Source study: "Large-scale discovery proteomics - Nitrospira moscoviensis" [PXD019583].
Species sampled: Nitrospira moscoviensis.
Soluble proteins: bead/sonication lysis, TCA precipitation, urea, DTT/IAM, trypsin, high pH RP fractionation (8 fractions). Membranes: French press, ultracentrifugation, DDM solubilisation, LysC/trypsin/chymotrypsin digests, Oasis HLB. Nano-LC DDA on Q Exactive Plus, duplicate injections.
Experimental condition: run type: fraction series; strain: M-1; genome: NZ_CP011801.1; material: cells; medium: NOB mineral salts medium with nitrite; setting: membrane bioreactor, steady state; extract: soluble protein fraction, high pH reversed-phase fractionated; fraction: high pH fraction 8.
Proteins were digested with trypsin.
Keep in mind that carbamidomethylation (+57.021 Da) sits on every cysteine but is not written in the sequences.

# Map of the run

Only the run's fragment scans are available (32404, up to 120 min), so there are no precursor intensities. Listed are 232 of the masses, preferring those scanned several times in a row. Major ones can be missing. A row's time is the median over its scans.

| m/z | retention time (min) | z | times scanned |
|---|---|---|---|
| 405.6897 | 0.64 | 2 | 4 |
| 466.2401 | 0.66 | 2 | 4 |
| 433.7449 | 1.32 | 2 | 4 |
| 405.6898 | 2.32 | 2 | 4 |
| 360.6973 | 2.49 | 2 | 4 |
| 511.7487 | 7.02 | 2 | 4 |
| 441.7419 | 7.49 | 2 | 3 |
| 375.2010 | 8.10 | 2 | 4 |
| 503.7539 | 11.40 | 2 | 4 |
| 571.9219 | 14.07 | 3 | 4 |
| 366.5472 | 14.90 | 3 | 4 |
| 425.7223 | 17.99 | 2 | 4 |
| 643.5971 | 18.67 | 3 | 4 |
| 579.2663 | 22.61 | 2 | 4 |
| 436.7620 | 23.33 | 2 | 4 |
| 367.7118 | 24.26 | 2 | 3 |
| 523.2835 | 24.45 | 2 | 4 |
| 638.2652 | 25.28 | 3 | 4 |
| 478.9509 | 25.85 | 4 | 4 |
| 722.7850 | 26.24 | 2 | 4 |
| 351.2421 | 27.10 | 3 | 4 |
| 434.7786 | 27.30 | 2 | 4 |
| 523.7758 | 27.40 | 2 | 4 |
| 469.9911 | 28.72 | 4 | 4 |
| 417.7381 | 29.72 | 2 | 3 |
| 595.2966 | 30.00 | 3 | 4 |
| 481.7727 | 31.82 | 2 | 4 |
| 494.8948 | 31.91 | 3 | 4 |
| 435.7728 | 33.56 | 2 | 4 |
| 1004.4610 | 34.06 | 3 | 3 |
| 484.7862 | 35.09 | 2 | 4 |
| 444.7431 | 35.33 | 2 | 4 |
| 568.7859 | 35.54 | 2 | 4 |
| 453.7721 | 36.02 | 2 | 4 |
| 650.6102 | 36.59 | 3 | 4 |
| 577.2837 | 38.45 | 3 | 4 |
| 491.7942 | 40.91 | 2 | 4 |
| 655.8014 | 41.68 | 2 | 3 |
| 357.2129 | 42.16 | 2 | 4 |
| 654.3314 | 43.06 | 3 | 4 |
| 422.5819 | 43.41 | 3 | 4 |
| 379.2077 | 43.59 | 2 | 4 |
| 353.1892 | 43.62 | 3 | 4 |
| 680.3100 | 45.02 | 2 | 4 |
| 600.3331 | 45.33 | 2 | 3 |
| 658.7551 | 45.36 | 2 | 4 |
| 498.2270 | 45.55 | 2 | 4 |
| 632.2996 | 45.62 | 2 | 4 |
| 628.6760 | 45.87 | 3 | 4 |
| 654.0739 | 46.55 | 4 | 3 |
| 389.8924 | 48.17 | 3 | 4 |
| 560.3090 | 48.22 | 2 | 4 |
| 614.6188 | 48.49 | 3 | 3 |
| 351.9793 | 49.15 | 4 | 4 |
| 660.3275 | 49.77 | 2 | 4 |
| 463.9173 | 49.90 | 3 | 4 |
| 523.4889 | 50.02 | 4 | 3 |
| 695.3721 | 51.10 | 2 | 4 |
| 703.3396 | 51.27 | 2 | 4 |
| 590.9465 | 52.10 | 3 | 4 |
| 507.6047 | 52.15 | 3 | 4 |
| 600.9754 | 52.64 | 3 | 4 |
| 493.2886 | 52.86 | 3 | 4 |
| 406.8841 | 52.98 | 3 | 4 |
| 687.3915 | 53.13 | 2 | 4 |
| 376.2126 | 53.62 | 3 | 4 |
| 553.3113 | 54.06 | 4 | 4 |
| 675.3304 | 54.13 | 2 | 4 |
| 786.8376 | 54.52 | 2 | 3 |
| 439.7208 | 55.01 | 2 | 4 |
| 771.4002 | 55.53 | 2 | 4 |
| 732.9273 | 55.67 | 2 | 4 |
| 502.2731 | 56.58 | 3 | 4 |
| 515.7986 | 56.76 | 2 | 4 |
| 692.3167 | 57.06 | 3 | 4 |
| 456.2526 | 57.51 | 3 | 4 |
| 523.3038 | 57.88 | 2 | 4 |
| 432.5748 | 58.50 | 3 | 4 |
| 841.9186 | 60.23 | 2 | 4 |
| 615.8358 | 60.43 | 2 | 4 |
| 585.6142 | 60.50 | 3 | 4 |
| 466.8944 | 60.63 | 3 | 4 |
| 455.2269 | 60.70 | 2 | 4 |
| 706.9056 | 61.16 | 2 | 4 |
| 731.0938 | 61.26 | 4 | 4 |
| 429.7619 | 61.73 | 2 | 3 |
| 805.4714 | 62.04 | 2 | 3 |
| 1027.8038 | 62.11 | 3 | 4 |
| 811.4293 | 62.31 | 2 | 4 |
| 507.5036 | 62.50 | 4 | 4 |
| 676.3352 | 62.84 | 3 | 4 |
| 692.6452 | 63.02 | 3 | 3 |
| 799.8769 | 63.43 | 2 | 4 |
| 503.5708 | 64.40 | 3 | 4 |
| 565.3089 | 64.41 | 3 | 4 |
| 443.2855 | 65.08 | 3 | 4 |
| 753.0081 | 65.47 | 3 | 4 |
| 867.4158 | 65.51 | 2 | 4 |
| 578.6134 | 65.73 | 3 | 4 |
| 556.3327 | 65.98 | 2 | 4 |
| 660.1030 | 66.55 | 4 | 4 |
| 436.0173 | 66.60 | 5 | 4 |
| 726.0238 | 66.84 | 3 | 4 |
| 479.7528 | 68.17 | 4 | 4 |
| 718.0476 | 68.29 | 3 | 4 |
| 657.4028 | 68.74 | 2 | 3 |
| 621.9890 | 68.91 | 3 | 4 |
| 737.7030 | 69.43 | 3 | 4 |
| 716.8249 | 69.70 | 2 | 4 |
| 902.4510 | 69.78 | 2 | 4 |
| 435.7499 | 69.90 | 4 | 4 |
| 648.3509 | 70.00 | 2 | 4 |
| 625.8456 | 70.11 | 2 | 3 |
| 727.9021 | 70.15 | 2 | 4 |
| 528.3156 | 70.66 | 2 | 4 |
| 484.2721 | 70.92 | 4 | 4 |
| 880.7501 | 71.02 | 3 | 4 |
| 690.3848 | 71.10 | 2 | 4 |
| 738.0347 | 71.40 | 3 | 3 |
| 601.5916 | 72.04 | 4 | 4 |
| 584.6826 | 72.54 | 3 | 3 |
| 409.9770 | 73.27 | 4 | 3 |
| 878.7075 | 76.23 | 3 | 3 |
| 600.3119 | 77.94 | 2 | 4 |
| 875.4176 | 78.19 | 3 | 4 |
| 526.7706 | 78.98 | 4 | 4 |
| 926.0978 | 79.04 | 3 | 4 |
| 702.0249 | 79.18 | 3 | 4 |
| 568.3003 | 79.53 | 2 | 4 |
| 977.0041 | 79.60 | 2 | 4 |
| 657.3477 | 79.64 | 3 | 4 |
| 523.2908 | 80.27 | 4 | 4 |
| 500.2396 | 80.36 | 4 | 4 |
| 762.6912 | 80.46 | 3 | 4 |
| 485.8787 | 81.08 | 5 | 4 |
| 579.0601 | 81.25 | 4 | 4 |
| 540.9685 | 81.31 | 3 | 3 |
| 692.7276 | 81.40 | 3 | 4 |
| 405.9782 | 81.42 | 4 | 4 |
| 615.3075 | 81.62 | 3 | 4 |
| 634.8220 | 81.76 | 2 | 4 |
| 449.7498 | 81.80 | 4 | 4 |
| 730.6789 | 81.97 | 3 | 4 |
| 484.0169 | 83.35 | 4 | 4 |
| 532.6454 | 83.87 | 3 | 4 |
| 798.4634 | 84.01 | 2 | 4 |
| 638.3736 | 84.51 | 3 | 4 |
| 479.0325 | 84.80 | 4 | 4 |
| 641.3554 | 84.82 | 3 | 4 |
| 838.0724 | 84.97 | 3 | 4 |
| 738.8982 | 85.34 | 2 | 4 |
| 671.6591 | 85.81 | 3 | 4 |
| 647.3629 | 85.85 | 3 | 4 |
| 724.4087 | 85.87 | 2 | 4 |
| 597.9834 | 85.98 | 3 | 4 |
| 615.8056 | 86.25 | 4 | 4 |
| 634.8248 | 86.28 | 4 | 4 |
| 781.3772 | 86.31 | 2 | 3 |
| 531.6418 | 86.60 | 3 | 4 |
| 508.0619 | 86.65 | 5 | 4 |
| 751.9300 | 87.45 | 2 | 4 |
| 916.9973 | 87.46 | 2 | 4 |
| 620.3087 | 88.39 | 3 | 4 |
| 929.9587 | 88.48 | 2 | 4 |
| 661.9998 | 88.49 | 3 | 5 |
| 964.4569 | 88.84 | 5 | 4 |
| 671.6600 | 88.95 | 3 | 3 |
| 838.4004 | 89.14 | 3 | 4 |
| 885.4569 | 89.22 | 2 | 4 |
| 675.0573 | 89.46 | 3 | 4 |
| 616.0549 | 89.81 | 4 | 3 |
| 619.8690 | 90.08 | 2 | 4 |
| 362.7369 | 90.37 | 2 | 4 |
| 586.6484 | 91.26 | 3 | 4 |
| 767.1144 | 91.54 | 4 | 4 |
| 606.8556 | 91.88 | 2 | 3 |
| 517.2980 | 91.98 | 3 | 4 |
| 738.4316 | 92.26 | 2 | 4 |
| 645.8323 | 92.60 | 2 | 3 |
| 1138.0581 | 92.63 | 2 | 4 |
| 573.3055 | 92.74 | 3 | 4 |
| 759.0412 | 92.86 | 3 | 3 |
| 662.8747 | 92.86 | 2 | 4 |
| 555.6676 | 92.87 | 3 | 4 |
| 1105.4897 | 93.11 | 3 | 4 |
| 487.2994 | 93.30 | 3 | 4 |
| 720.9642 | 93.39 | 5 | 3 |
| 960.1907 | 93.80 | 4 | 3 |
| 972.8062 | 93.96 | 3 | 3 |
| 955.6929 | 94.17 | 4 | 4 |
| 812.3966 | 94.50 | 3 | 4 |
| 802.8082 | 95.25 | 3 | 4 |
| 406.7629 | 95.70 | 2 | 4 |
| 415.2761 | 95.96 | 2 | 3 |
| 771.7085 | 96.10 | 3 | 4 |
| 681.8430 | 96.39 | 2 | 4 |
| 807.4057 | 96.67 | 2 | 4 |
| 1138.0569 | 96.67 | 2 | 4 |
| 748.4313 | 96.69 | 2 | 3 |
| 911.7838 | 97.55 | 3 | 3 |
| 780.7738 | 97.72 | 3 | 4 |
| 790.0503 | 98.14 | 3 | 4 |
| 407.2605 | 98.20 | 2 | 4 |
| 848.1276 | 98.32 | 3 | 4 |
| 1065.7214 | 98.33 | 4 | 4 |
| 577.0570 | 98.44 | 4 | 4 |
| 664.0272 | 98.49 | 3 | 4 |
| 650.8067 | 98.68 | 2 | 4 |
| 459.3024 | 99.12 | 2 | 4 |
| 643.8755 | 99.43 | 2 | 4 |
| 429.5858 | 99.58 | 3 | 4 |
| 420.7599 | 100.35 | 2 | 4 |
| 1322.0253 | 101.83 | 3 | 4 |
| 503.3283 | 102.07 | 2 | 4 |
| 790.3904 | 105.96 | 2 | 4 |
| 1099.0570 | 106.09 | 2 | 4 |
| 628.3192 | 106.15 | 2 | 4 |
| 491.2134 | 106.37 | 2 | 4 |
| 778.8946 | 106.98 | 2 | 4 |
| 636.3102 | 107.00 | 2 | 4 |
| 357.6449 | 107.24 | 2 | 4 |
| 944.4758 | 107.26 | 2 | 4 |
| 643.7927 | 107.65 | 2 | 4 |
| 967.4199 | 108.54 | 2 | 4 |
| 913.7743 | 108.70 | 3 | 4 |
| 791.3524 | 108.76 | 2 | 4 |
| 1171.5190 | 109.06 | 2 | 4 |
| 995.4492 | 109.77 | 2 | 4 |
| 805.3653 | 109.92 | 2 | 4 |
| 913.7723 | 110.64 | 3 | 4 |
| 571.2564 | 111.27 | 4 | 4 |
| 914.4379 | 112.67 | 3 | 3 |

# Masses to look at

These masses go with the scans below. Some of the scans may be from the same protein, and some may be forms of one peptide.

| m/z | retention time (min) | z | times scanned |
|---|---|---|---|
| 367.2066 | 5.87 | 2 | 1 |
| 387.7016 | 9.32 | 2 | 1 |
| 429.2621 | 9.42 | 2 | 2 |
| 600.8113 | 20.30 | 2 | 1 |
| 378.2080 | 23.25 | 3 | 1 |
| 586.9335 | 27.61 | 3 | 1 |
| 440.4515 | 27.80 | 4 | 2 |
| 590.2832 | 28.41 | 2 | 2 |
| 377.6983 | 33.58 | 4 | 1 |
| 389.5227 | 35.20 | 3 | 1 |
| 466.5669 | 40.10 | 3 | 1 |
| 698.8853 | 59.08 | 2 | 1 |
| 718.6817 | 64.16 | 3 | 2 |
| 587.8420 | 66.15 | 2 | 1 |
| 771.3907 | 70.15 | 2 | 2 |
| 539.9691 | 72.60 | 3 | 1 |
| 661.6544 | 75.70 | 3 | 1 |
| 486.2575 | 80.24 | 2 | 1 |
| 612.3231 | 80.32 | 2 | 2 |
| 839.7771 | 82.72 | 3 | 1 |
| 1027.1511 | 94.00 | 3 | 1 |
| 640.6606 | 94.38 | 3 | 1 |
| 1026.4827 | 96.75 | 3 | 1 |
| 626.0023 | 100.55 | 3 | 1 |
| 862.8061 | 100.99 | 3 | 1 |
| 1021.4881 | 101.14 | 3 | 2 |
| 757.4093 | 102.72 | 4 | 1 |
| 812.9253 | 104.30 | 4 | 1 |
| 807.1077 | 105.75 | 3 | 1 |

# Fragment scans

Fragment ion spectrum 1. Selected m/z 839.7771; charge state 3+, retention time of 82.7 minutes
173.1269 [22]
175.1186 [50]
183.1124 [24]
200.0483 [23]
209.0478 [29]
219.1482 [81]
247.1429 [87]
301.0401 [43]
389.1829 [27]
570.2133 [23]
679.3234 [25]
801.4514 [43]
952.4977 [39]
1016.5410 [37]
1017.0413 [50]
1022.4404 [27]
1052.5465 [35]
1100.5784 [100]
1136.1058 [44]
Sequences that fit:
1. FVAPAGAMLRPNVSAYAAGVLASQR (confidence 0.90)
Assigned peaks: 1100.5784 = y22 2+ | 247.1429 = b2 | 219.1482 = a2 | 1017.0413 = y20 2+ 13C | 175.1186 = y1 | 1136.1058 = y23 2+ | 801.4514 = y8 | 952.4977 = y18 2+ | 1016.5410 = y20 2+

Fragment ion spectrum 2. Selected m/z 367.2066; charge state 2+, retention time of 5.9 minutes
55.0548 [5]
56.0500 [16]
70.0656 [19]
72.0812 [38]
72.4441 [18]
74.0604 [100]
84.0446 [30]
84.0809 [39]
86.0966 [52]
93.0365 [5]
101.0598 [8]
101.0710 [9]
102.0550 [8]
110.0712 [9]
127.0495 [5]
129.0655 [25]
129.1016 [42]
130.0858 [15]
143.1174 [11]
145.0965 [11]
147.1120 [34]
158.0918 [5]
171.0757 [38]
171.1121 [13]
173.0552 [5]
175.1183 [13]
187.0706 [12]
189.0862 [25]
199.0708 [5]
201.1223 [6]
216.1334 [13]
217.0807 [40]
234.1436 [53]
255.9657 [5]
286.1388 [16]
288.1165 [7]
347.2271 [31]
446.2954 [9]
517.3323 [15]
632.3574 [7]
Sequences that fit:
1. TDAVLSK (confidence 0.99)
Assigned peaks: 74.0604 = a1 | 234.1436 = y2 | 86.0966 = imm. L/I | 129.1016 = y1-H2O | 217.0807 = b2 | 84.0809 = imm. K-NH3 | 72.0812 = imm. V | 147.1120 = y1 | 347.2271 = y3 | 189.0862 = a2 | 286.1388 = int. DAV | 130.0858 = y1-NH3 | 517.3323 = y5 | 216.1334 = y2-H2O | 171.1121 = int. AV | 187.0706 = int. DA | 143.1174 = int. AV-CO | 446.2954 = y4 | 632.3574 = y6 | 288.1165 = b3 | 201.1223 = int. LS | 199.0708 = b2-H2O

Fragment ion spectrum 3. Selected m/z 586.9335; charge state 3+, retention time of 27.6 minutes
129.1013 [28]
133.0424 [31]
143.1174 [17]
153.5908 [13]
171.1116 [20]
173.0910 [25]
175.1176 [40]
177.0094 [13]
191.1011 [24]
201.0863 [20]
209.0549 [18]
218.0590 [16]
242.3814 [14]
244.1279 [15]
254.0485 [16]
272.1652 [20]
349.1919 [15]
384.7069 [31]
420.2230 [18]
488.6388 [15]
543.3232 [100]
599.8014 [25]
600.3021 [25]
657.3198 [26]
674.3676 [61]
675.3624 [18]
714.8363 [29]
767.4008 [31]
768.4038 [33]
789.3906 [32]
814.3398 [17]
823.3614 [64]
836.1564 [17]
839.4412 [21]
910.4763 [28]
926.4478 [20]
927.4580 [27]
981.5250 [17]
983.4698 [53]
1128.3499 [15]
Sequences that fit:
1. IGCDDSKGHDMPASLR (confidence 0.99)
Assigned peaks: 543.3232 = y5 | 823.3614 = y15 2+ | 674.3676 = y6 | 983.4698 = y9 | 175.1176 = y1 | 789.3906 = y7 | 133.0424 = imm. C(cam) | 714.8363 = y13 2+ | 657.3198 = y12 2+ | 600.3021 = y11 2+ 13C | 599.8014 = y11 2+ | 926.4478 = y8 | 272.1652 = y5 2+ | 171.1116 = b2 | 143.1174 = a2 | 814.3398 = y15-H2O 2+ | 218.0590 = int. GC

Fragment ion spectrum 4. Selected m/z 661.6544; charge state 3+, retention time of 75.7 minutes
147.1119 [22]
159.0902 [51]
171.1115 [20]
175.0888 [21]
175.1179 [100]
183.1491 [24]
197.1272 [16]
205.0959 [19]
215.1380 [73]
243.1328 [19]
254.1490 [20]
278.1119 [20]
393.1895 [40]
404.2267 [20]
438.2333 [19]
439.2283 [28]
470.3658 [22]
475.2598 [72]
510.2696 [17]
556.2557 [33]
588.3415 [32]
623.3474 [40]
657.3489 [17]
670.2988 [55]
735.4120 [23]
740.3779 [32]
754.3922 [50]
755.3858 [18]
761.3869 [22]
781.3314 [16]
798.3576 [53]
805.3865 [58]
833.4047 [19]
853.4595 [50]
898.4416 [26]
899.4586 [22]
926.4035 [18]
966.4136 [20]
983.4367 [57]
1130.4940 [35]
Sequences that fit:
1. IPGVGQAMVFGQQNYSMR (confidence 0.99)
Assigned peaks: 175.1179 = y1 | 983.4367 = y8 | 670.2988 = y5 | 798.3576 = y6 | 853.4595 = b9 | 754.3922 = b8 | 623.3474 = b7 | 393.1895 = y3 | 1130.4940 = y9 | 556.2557 = y4 | 439.2283 = int. PGVGQ | 183.1491 = a2 | 966.4136 = y8-NH3 | 254.1490 = int. PGV | 278.1119 = int. NY | 205.0959 = int. FG | 926.4035 = y7 | 510.2696 = int. PGVGQA | 781.3314 = y6-NH3

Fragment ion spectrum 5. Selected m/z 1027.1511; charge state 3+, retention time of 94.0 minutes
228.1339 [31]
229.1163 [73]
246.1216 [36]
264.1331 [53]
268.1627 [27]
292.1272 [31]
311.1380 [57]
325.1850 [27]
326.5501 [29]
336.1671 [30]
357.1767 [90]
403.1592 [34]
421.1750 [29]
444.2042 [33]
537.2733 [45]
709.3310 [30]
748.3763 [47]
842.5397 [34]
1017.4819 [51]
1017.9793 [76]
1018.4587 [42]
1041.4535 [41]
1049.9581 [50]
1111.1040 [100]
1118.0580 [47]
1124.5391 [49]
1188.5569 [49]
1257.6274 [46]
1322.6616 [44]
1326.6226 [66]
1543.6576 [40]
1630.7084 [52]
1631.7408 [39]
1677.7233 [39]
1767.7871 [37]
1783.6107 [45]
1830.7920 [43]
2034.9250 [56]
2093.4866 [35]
Sequences that fit:
1. VEQYFLSIPAVHSTDAMSGM[+15.9949]NFVFNTR at M+2 (confidence 0.55)
2. other (confidence 0.45)
Assigned peaks: 357.1767 = b3 | 1017.9793 = b19 2+ 13C | 229.1163 = b2 | 1326.6226 = y12-CH4SO | 1017.4819 = b19 2+ | 1188.5569 = y10 | 1124.5391 = y10-CH4SO | 537.2733 = y4 | 1830.7920 = y16

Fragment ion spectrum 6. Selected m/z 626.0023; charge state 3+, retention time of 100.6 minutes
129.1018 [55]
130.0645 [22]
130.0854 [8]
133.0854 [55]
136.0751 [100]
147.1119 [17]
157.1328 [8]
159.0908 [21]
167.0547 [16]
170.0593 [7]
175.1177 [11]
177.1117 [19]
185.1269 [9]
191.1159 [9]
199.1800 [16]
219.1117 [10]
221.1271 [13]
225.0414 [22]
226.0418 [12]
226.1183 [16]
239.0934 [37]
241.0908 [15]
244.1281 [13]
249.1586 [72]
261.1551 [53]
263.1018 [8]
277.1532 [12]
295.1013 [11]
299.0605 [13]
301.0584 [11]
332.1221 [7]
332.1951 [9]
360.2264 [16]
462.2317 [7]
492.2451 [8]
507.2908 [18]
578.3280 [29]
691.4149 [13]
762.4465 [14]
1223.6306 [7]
Sequences that fit:
1. LYTFKDFAQALAFVNK (confidence 0.99)
Assigned peaks: 136.0751 = imm. Y | 249.1586 = a2 | 129.1018 = y1-H2O | 261.1551 = y2 | 578.3280 = y5 | 507.2908 = y4 | 147.1119 = y1 | 360.2264 = y3 | 762.4465 = y7 | 244.1281 = y2-NH3 | 691.4149 = y6 | 277.1532 = b2 | 219.1117 = int. FA | 185.1269 = int. AL | 332.1951 = int. LAF | 191.1159 = int. FA-CO | 492.2451 = int. TFKD | 157.1328 = int. AL-CO | 263.1018 = int. DF | 130.0854 = y1-NH3 | 462.2317 = int. KDFA | 1223.6306 = y11

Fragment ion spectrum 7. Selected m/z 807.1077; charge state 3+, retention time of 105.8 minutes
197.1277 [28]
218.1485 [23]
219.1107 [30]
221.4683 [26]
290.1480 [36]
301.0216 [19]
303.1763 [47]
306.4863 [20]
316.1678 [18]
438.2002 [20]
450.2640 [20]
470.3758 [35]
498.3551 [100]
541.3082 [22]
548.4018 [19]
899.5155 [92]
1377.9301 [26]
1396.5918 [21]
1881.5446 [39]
Sequences that fit:
1. AFAVACAVGGVAALFLPVSGDLLAK at M+2 (confidence 0.60)
2. other (confidence 0.40)
Assigned peaks: 899.5155 = y9 | 290.1480 = b3 | 219.1107 = b2 | 218.1485 = y2 | 450.2640 = y9 2+

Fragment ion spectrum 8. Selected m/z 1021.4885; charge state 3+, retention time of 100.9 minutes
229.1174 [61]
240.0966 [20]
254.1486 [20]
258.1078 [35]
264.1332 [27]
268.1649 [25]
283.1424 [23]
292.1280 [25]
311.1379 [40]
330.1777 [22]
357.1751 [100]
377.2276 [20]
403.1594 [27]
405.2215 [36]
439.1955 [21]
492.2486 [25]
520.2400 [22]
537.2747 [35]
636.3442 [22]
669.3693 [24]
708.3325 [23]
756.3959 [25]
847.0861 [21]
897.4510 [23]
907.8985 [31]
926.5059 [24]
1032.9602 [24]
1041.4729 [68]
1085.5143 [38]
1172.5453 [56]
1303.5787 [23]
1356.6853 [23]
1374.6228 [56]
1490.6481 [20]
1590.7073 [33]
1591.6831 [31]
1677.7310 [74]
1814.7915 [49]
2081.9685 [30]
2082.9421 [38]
Sequences that fit:
1. VEQYFLSIPAVHSTDAMSGMNFVFNTR at M+1 (confidence 0.99)
Assigned peaks: 357.1751 = b3 | 1677.7310 = y15 | 1041.4729 = y19 2+ | 229.1174 = b2 | 1374.6228 = y12 | 1172.5453 = y10 | 1814.7915 = y16 | 311.1379 = int. YF | 1085.5143 = y9 | 405.2215 = int. PAVH | 258.1078 = int. EQ | 537.2747 = y4 | 1590.7073 = y14 | 907.8985 = y16 2+ | 264.1332 = int. QY-CO | 292.1280 = int. QY | 268.1649 = int. PAV | 1032.9602 = y19-NH3 2+ | 283.1424 = int. YF-CO | 897.4510 = y7 | 1303.5787 = y11 | 520.2400 = b4 | 636.3442 = y5 | 439.1955 = int. QYF | 240.0966 = int. EQ-H2O

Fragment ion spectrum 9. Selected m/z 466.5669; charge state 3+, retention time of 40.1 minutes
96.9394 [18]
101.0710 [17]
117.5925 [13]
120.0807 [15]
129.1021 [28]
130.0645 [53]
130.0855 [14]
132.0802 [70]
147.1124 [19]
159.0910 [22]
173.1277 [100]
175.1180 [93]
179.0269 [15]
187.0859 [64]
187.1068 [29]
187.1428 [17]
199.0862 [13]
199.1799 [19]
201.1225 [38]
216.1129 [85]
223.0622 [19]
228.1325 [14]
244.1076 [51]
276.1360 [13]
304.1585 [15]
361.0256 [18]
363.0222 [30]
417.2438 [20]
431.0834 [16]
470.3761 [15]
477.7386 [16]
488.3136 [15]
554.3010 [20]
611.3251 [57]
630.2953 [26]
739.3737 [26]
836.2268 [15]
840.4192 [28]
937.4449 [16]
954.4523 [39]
Sequences that fit:
1. GWSINTQGHLER (confidence 0.99)
Assigned peaks: 175.1180 = y1 | 216.1129 = a2 | 611.3251 = y5 | 244.1076 = b2 | 954.4523 = y8 | 840.4192 = y7 | 739.3737 = y6 | 159.0910 = imm. W | 417.2438 = y3 | 554.3010 = y4 | 101.0710 = imm. Q | 477.7386 = y8 2+ | 937.4449 = y8-NH3 | 304.1585 = y2

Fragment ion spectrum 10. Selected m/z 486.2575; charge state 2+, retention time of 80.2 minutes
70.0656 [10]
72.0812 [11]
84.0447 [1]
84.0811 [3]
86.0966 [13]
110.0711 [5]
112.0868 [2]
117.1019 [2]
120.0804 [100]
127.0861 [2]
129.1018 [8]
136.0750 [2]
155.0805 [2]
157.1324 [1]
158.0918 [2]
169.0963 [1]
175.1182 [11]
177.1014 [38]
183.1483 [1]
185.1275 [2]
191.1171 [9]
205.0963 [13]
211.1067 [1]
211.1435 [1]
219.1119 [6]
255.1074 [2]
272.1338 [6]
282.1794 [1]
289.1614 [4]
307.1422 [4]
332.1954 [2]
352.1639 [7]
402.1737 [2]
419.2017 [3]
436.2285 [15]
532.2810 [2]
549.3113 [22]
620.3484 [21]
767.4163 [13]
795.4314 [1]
Sequences that fit:
1. GFFALFNR (confidence 0.99)
Assigned peaks: 120.0804 = imm. F | 177.1014 = a2 | 549.3113 = y4 | 620.3484 = y5 | 436.2285 = y3 | 767.4163 = y6 | 205.0963 = b2 | 86.0966 = imm. L/I | 175.1182 = y1 | 191.1171 = int. FA-CO | 352.1639 = b3 | 272.1338 = y2-NH3 | 219.1119 = int. FA | 289.1614 = y2 | 419.2017 = y3-NH3 | 112.0868 = imm. R-NH3 | 158.0918 = y1-NH3 | 185.1275 = int. AL | 532.2810 = y4-NH3 | 332.1954 = int. FAL | 157.1324 = int. AL-CO

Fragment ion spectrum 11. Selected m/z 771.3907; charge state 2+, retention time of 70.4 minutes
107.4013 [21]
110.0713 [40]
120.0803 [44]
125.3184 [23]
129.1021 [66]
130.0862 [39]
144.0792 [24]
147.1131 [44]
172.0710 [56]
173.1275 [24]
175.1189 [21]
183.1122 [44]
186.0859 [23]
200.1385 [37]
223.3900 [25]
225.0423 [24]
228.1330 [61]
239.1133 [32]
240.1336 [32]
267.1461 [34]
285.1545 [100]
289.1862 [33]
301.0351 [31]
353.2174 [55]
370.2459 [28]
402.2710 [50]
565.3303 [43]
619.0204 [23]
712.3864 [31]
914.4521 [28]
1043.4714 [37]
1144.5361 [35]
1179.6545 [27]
Sequences that fit:
1. INGLTESDFYLAAK (confidence 0.99)
Assigned peaks: 285.1545 = b3 | 129.1021 = y1-H2O | 228.1330 = b2 | 172.0710 = int. NG | 402.2710 = y4 | 120.0803 = imm. F | 147.1131 = y1 | 565.3303 = y5 | 130.0862 = y1-NH3 | 200.1385 = a2 | 1144.5361 = y10 | 267.1461 = b3-H2O | 289.1862 = y3 | 914.4521 = y8

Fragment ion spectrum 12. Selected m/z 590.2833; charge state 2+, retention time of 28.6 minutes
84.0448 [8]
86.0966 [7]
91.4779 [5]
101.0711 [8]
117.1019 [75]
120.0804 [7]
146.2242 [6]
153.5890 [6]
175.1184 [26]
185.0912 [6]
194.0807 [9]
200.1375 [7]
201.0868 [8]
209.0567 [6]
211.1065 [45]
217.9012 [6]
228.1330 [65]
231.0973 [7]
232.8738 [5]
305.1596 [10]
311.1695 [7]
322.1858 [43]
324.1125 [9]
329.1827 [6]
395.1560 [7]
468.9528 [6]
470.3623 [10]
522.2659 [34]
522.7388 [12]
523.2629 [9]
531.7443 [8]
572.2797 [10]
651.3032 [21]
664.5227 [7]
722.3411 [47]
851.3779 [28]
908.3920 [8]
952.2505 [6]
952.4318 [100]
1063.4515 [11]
Sequences that fit:
1. VQTEAEAEFR (confidence 0.99)
Assigned peaks: 952.4318 = y8 | 228.1330 = b2 | 722.3411 = y6 | 211.1065 = b2-NH3 | 322.1858 = y2 | 522.2659 = y4 | 851.3779 = y7 | 175.1184 = y1 | 651.3032 = y5 | 1063.4515 = y9-NH3 | 305.1596 = y2-NH3 | 84.0448 = imm. E-H2O | 101.0711 = imm. Q | 531.7443 = y9-H2O 2+ | 201.0868 = int. EA | 200.1375 = a2 | 231.0973 = int. TE | 311.1695 = b3-H2O | 120.0804 = imm. F | 329.1827 = b3

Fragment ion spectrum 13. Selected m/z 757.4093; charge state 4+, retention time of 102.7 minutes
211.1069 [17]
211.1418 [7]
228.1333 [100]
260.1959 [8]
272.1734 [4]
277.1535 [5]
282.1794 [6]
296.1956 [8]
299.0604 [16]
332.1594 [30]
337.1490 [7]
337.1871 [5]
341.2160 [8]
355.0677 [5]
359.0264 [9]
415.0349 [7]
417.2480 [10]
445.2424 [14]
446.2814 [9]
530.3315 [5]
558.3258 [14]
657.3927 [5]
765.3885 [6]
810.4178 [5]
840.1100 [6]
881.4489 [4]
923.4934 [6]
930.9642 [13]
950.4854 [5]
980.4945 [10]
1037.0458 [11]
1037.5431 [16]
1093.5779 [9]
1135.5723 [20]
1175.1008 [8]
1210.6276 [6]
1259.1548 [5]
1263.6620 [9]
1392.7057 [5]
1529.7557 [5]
Sequences that fit:
1. INLPAPAYLLVSLMHEKPDVNTYWIK at M+1 (confidence 0.99)
Assigned peaks: 228.1333 = b2 | 332.1594 = int. PAY | 1135.5723 = y9 | 211.1069 = b2-NH3 | 1037.5431 = y17 2+ 13C | 558.3258 = int. PAYLL | 445.2424 = int. PAYL | 930.9642 = y15 2+ | 1037.0458 = y17 2+ | 980.4945 = y16 2+ | 1263.6620 = y10 | 1093.5779 = y18 2+ | 260.1959 = y2 | 341.2160 = b3 | 1175.1008 = y19 2+ | 211.1418 = int. LP | 923.4934 = y7 | 282.1794 = int. LPA | 765.3885 = y12 2+ | 1210.6276 = y20 2+ | 1259.1548 = y21 2+ | 1392.7057 = y11 | 657.3927 = int. PAYLLV | 1529.7557 = y12 | 277.1535 = int. YL | 337.1871 = int. PAPA

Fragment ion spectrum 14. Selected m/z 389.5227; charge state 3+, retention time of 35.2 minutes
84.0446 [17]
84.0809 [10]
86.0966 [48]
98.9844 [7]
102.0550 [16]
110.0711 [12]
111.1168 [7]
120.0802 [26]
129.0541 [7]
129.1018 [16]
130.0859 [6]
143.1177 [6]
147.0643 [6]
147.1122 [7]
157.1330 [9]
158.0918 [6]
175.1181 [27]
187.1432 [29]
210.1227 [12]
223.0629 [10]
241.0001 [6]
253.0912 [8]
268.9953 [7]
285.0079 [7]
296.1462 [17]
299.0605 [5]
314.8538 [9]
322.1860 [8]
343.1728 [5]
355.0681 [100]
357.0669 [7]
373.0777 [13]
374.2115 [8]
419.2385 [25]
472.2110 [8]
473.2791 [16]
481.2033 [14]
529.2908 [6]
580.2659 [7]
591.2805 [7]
Sequences that fit:
1. ADREFEPFR (confidence 0.99)
Assigned peaks: 175.1181 = y1 | 120.0802 = imm. F | 419.2385 = y3 | 84.0446 = imm. E-H2O | 102.0550 = imm. E | 210.1227 = y3 2+ | 322.1860 = y2 | 472.2110 = b4 | 158.0918 = y1-NH3 | 343.1728 = b3
Likely interfering peptide: HDLDVIVQAR (3+), giving 253.0912 = b2 | 374.2115 = y3 | 473.2791 = y4 | 481.2033 = b4 | 580.2659 = b5

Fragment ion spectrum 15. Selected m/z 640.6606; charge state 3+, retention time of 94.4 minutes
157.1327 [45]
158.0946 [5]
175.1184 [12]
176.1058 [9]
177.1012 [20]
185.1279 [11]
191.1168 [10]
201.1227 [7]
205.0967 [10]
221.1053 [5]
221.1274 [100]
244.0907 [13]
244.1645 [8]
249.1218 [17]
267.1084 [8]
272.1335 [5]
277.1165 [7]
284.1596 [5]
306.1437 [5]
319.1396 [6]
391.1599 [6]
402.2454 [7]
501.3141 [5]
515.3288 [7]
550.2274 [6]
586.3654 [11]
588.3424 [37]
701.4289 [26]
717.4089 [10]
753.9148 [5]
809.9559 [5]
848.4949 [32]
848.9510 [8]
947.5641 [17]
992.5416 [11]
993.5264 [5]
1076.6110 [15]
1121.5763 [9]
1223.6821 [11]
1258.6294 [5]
Sequences that fit: none found
Seems to contain ions of: TFGFNEFEVFLSTRPK (3+), giving 244.1645 = y2 | 249.1218 = b2 | 306.1437 = b3 | 501.3141 = y4 | 588.3424 = y5 | 701.4289 = y6 | 848.4949 = y7 | 947.5641 = y8 | 1076.6110 = y9 | 1223.6821 = y10

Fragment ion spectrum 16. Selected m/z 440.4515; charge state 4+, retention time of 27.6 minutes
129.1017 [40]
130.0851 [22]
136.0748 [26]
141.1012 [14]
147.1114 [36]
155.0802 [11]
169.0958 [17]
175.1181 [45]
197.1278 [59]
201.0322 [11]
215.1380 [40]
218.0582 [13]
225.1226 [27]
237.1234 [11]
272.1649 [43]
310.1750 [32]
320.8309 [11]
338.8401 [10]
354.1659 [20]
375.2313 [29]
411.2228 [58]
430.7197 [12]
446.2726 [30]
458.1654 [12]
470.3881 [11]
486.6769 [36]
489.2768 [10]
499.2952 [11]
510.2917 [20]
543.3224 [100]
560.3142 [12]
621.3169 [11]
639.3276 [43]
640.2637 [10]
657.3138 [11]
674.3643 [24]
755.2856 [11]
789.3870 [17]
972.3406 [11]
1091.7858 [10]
The same neutral mass as scan 3, at another charge and at about the same time. Recurring here: that scan's y1, y5, y5 2+, y6, y7 and y12 2+.
Sequences that fit:
1. IGCDDSKGHDMPASLR (confidence 0.90)
Assigned peaks: 543.3224 = y5 | 175.1181 = y1 | 272.1649 = y5 2+ | 446.2726 = y4 | 375.2313 = y3 | 674.3643 = y6 | 789.3870 = y7 | 657.3138 = y12 2+

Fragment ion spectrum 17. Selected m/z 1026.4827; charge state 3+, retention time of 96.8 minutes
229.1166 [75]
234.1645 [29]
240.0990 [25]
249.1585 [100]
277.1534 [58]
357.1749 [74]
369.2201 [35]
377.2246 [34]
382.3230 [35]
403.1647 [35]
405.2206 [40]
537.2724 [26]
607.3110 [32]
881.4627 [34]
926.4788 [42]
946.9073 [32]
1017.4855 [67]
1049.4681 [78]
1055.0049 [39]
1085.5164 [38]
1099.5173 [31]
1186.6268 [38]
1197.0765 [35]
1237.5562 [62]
Sequences that fit:
1. VEQYFLSIPAVHSTDAM[+15.9949]SGMNFVFNTR (confidence 0.60)
2. other (confidence 0.40)
Assigned peaks: 1049.4681 = y19 2+ | 229.1166 = b2 | 357.1749 = b3 | 405.2206 = int. PAVH | 1085.5164 = y9 | 1197.0765 = y22-H2O 2+ | 537.2724 = y4

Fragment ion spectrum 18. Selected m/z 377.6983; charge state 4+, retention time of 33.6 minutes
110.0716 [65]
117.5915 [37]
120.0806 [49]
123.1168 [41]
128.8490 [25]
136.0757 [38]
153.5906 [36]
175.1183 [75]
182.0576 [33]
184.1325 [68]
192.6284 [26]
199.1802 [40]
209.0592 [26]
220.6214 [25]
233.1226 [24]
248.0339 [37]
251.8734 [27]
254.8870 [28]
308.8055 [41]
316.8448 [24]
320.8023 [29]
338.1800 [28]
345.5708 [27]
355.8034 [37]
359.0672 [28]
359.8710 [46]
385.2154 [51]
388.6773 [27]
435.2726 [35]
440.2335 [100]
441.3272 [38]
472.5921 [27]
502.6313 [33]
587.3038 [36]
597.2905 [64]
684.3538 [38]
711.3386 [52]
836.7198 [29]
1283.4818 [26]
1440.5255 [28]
Sequences that fit:
1. LLRDPDNPFHQR (confidence 0.90)
Assigned peaks: 440.2335 = y3 | 175.1183 = y1 | 110.0716 = imm. H | 385.2154 = int. LRD | 120.0806 = imm. F | 199.1802 = a2 | 684.3538 = y5 | 587.3038 = y4 | 220.6214 = y3 2+

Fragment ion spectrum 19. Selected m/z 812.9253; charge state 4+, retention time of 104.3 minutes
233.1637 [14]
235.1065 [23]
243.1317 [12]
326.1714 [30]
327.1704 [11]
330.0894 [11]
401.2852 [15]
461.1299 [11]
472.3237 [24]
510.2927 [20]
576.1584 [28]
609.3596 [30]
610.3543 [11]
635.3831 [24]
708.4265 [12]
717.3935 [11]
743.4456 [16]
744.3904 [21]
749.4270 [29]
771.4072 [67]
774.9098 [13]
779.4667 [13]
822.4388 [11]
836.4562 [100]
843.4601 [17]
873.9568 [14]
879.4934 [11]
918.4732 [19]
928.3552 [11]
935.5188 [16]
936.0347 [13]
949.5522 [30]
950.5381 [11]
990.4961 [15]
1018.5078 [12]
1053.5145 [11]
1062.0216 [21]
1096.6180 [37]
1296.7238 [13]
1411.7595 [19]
Sequences that fit:
1. FSPDLLAVVALSSSDPTHDTVFISNYALLR (confidence 0.99)
Assigned peaks: 836.4562 = y7 | 1096.6180 = y9 | 949.5522 = y8 | 326.1714 = int. PDL | 609.3596 = int. PDLLAV | 749.4270 = y6 | 635.3831 = y5 | 472.3237 = y4 | 235.1065 = b2 | 744.3904 = b7 | 1062.0216 = y19 2+ | 510.2927 = int. PDLLA | 1411.7595 = y12 | 843.4601 = b8 | 401.2852 = y3 | 873.9568 = y15 2+ | 774.9098 = y13 2+ | 1296.7238 = y11 | 1018.5078 = y18 2+ | 1053.5145 = y19-NH3 2+

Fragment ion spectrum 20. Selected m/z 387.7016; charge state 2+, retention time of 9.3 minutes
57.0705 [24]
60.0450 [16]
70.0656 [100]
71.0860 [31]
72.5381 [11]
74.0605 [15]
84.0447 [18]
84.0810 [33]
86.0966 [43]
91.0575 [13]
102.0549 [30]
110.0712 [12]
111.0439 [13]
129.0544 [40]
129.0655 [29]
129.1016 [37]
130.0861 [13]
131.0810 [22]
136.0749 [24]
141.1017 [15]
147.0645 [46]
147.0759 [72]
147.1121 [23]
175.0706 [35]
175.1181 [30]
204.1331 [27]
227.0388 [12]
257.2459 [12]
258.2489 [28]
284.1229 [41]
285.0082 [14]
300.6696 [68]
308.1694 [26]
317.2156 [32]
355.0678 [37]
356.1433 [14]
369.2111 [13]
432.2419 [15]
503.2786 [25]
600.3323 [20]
Sequences that fit:
1. SSPADIGK (confidence 0.99)
Assigned peaks: 70.0656 = imm. P | 147.0759 = a2 | 300.6696 = y6 2+ | 86.0966 = imm. L/I | 284.1229 = int. PAD | 129.1016 = y1-H2O | 175.0706 = b2 | 84.0810 = imm. K-NH3 | 317.2156 = y3 | 204.1331 = y2 | 503.2786 = y5 | 147.1121 = y1 | 600.3323 = y6 | 60.0450 = a1 | 432.2419 = y4 | 130.0861 = y1-NH3

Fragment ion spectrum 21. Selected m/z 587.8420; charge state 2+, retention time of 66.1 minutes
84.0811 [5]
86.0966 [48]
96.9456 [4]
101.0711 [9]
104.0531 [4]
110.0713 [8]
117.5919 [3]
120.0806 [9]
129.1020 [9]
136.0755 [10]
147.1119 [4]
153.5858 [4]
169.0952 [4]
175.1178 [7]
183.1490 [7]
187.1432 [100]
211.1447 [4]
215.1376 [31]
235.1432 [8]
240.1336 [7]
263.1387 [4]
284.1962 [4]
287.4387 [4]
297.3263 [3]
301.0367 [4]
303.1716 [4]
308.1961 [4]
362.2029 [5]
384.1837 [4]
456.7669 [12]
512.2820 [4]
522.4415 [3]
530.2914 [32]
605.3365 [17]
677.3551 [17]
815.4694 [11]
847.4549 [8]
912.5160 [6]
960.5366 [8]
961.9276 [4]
Sequences that fit:
1. TILGIFPAAGSK (confidence 0.99)
Assigned peaks: 187.1432 = a2 | 86.0966 = imm. L/I | 530.2914 = y6 | 215.1376 = b2 | 677.3551 = y7 | 129.1020 = y1-H2O | 120.0806 = imm. F | 960.5366 = y10 | 847.4549 = y9 | 240.1336 = int. PAA | 362.2029 = y4 | 84.0811 = imm. K-NH3 | 169.0952 = int. PA | 512.2820 = y6-H2O | 284.1962 = int. ILG | 384.1837 = int. PAAGS | 147.1119 = y1

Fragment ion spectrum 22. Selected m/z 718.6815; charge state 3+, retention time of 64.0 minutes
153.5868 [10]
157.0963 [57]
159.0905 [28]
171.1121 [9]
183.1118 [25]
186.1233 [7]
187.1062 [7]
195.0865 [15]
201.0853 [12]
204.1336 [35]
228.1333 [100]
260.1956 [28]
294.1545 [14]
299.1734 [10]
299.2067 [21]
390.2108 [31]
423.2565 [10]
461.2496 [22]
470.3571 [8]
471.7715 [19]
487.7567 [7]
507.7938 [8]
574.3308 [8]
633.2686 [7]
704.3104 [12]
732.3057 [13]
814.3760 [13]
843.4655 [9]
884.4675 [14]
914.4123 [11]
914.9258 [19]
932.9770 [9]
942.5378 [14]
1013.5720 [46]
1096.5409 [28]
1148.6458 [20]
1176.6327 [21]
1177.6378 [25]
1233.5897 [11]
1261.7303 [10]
Sequences that fit:
1. VGAVAEAEGHHPDFYLAWGK (confidence 0.99)
Assigned peaks: 228.1333 = b3 | 157.0963 = b2 | 204.1336 = y2 | 390.2108 = y3 | 159.0905 = imm. W | 1096.5409 = y9 | 461.2496 = y4 | 195.0865 = int. GH | 884.4675 = y7 | 814.3760 = y14 2+ | 201.0853 = int. AE | 1233.5897 = y10 | 914.4123 = y16 2+ | 171.1121 = int. AV | 574.3308 = y5 | 186.1233 = y2-H2O | 187.1062 = y2-NH3

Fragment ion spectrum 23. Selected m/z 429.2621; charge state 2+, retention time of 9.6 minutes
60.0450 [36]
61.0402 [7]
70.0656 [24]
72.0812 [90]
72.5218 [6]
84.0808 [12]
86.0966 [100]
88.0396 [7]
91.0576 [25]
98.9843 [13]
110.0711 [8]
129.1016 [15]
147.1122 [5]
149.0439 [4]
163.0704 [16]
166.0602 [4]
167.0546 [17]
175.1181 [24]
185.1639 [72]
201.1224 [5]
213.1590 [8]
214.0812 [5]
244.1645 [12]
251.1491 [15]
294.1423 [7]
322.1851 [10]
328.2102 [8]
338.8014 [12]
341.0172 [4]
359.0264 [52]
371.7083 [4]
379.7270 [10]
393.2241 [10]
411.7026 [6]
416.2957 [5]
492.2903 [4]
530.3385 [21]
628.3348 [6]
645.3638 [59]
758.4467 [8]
Sequences that fit:
1. VIDNLKR (confidence 0.99)
Assigned peaks: 86.0966 = imm. L/I | 72.0812 = imm. V | 185.1639 = a2 | 645.3638 = y5 | 175.1181 = y1 | 530.3385 = y4 | 84.0808 = imm. K-NH3 | 379.7270 = y6 2+ | 758.4467 = y6 | 213.1590 = b2 | 88.0396 = imm. D | 628.3348 = y5-NH3 | 416.2957 = y3

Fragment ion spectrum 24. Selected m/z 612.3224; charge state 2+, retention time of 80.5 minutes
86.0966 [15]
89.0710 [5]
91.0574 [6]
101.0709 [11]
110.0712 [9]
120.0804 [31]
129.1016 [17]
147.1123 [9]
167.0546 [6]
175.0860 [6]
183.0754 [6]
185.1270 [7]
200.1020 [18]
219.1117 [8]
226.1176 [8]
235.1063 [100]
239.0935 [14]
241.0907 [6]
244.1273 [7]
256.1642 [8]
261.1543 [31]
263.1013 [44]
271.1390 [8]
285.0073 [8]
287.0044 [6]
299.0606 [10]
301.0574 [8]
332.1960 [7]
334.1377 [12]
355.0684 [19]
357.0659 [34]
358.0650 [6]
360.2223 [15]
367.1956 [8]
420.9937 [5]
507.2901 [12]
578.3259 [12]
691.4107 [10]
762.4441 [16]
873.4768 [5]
Against scan 6, the neutral mass is about 652.35 Da lighter. Recurring here: that scan's y1, y2, y3, y4, y5, y6 and y7.
Sequences that fit:
1. DFAQALAFVNK (confidence 0.99)
Assigned peaks: 235.1063 = a2 | 263.1013 = b2 | 120.0804 = imm. F | 261.1543 = y2 | 200.1020 = int. AQ | 129.1016 = y1-H2O | 762.4441 = y7 | 86.0966 = imm. L/I | 360.2223 = y3 | 334.1377 = b3 | 507.2901 = y4 | 578.3259 = y5 | 101.0709 = imm. Q | 691.4107 = y6 | 147.1123 = y1 | 219.1117 = int. FA | 256.1642 = int. ALA | 271.1390 = int. AQA | 244.1273 = y2-NH3 | 185.1270 = int. AL | 332.1960 = int. LAF | 873.4768 = y8-NH3

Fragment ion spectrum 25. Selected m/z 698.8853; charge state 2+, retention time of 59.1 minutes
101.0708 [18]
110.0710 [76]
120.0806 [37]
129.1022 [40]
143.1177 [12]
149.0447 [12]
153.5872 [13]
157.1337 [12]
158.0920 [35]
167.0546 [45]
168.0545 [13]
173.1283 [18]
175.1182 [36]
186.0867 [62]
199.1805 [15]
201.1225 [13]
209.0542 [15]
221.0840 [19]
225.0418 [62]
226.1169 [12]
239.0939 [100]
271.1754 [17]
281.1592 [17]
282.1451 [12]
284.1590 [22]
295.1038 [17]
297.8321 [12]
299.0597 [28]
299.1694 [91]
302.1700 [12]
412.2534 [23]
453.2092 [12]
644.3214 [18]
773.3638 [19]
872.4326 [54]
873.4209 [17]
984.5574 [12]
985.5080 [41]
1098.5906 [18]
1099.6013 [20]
Sequences that fit:
1. NAILIVEFANHR (confidence 0.99)
Assigned peaks: 299.1694 = b3 | 110.0710 = imm. H | 186.0867 = b2 | 872.4326 = y7 | 985.5080 = y8 | 120.0806 = imm. F | 175.1182 = y1 | 158.0920 = a2 | 412.2534 = b4 | 1099.6013 = y9 13C | 773.3638 = y6 | 644.3214 = y5 | 1098.5906 = y9 | 281.1592 = b3-H2O | 271.1754 = a3 | 282.1451 = b3-NH3

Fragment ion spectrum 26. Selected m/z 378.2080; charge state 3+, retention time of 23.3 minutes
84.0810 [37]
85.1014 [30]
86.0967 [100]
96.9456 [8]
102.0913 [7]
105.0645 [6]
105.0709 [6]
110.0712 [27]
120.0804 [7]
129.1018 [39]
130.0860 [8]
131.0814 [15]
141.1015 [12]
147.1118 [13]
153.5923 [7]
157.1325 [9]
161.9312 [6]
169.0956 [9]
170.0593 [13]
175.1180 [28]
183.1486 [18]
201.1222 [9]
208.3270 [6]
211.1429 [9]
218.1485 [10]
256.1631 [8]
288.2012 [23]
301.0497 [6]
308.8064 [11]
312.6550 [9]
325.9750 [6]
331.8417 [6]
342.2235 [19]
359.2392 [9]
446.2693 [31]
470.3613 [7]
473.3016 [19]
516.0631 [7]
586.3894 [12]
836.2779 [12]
Sequences that fit:
1. VKECGLSALR (confidence 0.75)
2. other (confidence 0.25)
Assigned peaks: 86.0967 = imm. L/I | 84.0810 = imm. K-NH3 | 446.2693 = y4 | 175.1180 = y1 | 288.2012 = y2 | 359.2392 = y3 | 211.1429 = b2-NH3

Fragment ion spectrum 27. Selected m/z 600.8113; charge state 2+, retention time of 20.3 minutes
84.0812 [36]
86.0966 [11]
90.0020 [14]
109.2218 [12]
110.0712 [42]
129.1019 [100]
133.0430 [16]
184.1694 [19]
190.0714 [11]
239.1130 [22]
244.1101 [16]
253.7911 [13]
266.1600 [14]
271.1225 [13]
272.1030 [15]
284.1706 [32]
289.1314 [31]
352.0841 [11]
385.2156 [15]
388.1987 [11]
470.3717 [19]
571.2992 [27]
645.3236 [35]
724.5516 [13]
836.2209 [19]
Sequences that fit:
1. CKVEIWTHK (confidence 0.99)
Assigned peaks: 129.1019 = y1-H2O | 110.0712 = imm. H | 84.0812 = imm. K-NH3 | 284.1706 = y2 | 289.1314 = b2 | 571.2992 = y4 | 133.0430 = a1 | 272.1030 = b2-NH3 | 385.2156 = y3 | 266.1600 = y2-H2O | 271.1225 = b2-H2O | 388.1987 = b3 | 86.0966 = imm. L/I

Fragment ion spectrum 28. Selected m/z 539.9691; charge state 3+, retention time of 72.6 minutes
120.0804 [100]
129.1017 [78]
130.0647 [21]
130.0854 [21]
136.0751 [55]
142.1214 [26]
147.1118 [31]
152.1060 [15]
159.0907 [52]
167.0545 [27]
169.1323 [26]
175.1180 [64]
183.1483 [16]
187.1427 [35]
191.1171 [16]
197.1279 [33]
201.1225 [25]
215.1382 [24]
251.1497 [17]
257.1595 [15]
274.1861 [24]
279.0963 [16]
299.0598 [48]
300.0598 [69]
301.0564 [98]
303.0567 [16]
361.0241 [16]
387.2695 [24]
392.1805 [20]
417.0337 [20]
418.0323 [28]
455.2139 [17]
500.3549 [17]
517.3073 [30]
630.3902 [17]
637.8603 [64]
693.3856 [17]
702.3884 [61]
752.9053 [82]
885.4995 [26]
Sequences that fit:
1. LTEVRDFEQLIVR (confidence 0.99)
Assigned peaks: 120.0804 = imm. F | 752.9053 = y12 2+ | 175.1180 = y1 | 637.8603 = y10 2+ | 702.3884 = y11 2+ | 187.1427 = a2 | 197.1279 = b2-H2O | 215.1382 = b2 | 274.1861 = y2 | 387.2695 = y3 | 500.3549 = y4 | 257.1595 = y2-NH3

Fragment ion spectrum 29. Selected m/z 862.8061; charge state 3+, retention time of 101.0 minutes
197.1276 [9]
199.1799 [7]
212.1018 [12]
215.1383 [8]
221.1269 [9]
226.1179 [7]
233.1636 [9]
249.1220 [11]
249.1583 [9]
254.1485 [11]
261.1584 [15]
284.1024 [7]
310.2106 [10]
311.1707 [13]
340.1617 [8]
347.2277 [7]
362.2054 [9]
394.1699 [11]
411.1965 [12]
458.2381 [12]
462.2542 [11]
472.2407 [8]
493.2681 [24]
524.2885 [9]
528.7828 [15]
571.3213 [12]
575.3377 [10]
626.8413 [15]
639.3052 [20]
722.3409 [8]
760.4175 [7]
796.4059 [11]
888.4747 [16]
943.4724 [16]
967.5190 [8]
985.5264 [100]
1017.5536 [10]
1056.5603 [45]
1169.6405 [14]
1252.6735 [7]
Sequences that fit:
1. WNGKPNVFLITFLAPGANALDTVK (confidence 0.90)
Assigned peaks: 985.5264 = y10 | 1056.5603 = b9 | 493.2681 = y10 2+ | 943.4724 = b8 | 888.4747 = y9 | 261.1584 = int. FL | 626.8413 = b11-H2O 2+ | 528.7828 = b9 2+ | 1169.6405 = b10 | 311.1707 = int. PNV | 458.2381 = int. PNVF | 212.1018 = int. PN | 411.1965 = int. PGANA | 571.3213 = int. PNVFL | 796.4059 = b7 | 462.2542 = y4 | 249.1220 = int. TF | 575.3377 = y5 | 362.2054 = int. ITF | 197.1276 = int. IT-H2O | 221.1269 = int. TF-CO | 233.1636 = int. FL-CO | 215.1383 = int. IT | 340.1617 = int. PGAN | 967.5190 = y10-H2O | 472.2407 = b8 2+ | 347.2277 = y3 | 226.1179 = int. APG | 760.4175 = y7 | 284.1024 = b2-NH3 | 1252.6735 = b11-H2O

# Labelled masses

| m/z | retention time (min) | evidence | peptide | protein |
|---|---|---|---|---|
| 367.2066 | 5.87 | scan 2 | TDAVLSK | Multidrug efflux system protein (A0A0K2G6J6) |
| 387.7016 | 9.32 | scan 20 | SSPADIGK | Multidrug efflux system protein (A0A0K2G6J6) |
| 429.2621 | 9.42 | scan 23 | VIDNLKR | Multidrug efflux system protein (A0A0K2G6J6) |
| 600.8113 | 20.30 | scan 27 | CKVEIWTHK | Putative pterin-4-alpha-carbinolamine dehydratase (A0A0K2G692) |
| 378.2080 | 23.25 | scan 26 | VKECGLSALR (uncertain) | Putative 2-octaprenyl-3-methyl-6-methoxy-1, 4-benzoquinol hydroxylase (A0A0K2GCY0), if the peptide is right |
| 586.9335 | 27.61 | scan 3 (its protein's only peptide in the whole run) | IGCDDSKGHDMPASLR | Uncharacterized protein (A0A0K2GHK7) (rests on one peptide) |
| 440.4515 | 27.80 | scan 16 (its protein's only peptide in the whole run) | IGCDDSKGHDMPASLR | Uncharacterized protein (A0A0K2GHK7) (rests on one peptide) |
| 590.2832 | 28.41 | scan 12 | VQTEAEAEFR | Multidrug efflux system protein (A0A0K2G6J6) |
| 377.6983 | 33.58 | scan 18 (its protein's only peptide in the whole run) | LLRDPDNPFHQR | Cytochrome bd oxidase, subunit I (A0A0K2GEL5) (rests on one peptide) |
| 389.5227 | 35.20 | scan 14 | ADREFEPFR | Putative pterin-4-alpha-carbinolamine dehydratase (A0A0K2G692) |
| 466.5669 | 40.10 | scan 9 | GWSINTQGHLER | Putative pterin-4-alpha-carbinolamine dehydratase (A0A0K2G692) |
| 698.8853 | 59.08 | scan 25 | NAILIVEFANHR | Multidrug efflux system protein (A0A0K2G6J6) |
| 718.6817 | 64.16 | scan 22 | VGAVAEAEGHHPDFYLAWGK | Putative pterin-4-alpha-carbinolamine dehydratase (A0A0K2G692) |
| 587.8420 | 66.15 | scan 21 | TILGIFPAAGSK | Putative 2-octaprenyl-3-methyl-6-methoxy-1, 4-benzoquinol hydroxylase (A0A0K2GCY0) |
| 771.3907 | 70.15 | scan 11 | INGLTESDFYLAAK | Putative pterin-4-alpha-carbinolamine dehydratase (A0A0K2G692) |
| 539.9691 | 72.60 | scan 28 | LTEVRDFEQLIVR | Multidrug efflux system protein (A0A0K2G6J6) |
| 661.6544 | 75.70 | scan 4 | IPGVGQAMVFGQQNYSMR | Multidrug efflux system protein (A0A0K2G6J6) |
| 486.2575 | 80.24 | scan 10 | GFFALFNR | Multidrug efflux system protein (A0A0K2G6J6) |
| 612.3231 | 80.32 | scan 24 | DFAQALAFVNK | Putative pterin-4-alpha-carbinolamine dehydratase (A0A0K2G692) |
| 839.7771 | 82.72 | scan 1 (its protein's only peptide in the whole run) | FVAPAGAMLRPNVSAYAAGVLASQR | Putative Outer membrane protein TolC (A0A0K2GBF3) (rests on one peptide) |
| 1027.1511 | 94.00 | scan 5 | VEQYFLSIPAVHSTDAMSGM[+15.9949]NFVFNTR at M+2 (uncertain) | Multidrug efflux system protein (A0A0K2G6J6), if the peptide is right |
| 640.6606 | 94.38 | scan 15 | no label | - |
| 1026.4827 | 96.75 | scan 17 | VEQYFLSIPAVHSTDAM[+15.9949]SGMNFVFNTR (uncertain) | Multidrug efflux system protein (A0A0K2G6J6), if the peptide is right |
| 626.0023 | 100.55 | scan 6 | LYTFKDFAQALAFVNK | Putative pterin-4-alpha-carbinolamine dehydratase (A0A0K2G692) |
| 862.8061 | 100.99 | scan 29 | WNGKPNVFLITFLAPGANALDTVK | Multidrug efflux system protein (A0A0K2G6J6) |
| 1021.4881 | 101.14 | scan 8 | VEQYFLSIPAVHSTDAMSGMNFVFNTR at M+1 | Multidrug efflux system protein (A0A0K2G6J6) |
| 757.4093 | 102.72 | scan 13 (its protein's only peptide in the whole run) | INLPAPAYLLVSLMHEKPDVNTYWIK at M+1 | MPN domain-containing protein (A0A0K2GCZ1) (rests on one peptide) |
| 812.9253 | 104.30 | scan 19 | FSPDLLAVVALSSSDPTHDTVFISNYALLR | Multidrug efflux system protein (A0A0K2G6J6) |
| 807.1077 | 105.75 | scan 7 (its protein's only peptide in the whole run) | AFAVACAVGGVAALFLPVSGDLLAK at M+2 (uncertain) | Cytochrome bd oxidase, subunit I (A0A0K2GEL5), if the peptide is right (rests on one peptide) |

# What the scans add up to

- Scans 2, 4, 8, 10, 12, 19, 20, 23, 25, 28 and 29: 11 peptides of Multidrug efflux system protein (NITMOv2_0025, A0A0K2G6J6). These scans cover residues 133-187, 242-254, 283-306, 509-516, 585-618, 767-784 and 960-971 of its 1084 residues. Scans 5 and 17 may belong here too.
- Scans 6, 9, 11, 14, 22, 24 and 27: 7 peptides of Putative pterin-4-alpha-carbinolamine dehydratase (NITMOv2_0037, A0A0K2G692). These scans cover residues 33-112 of its 116 residues.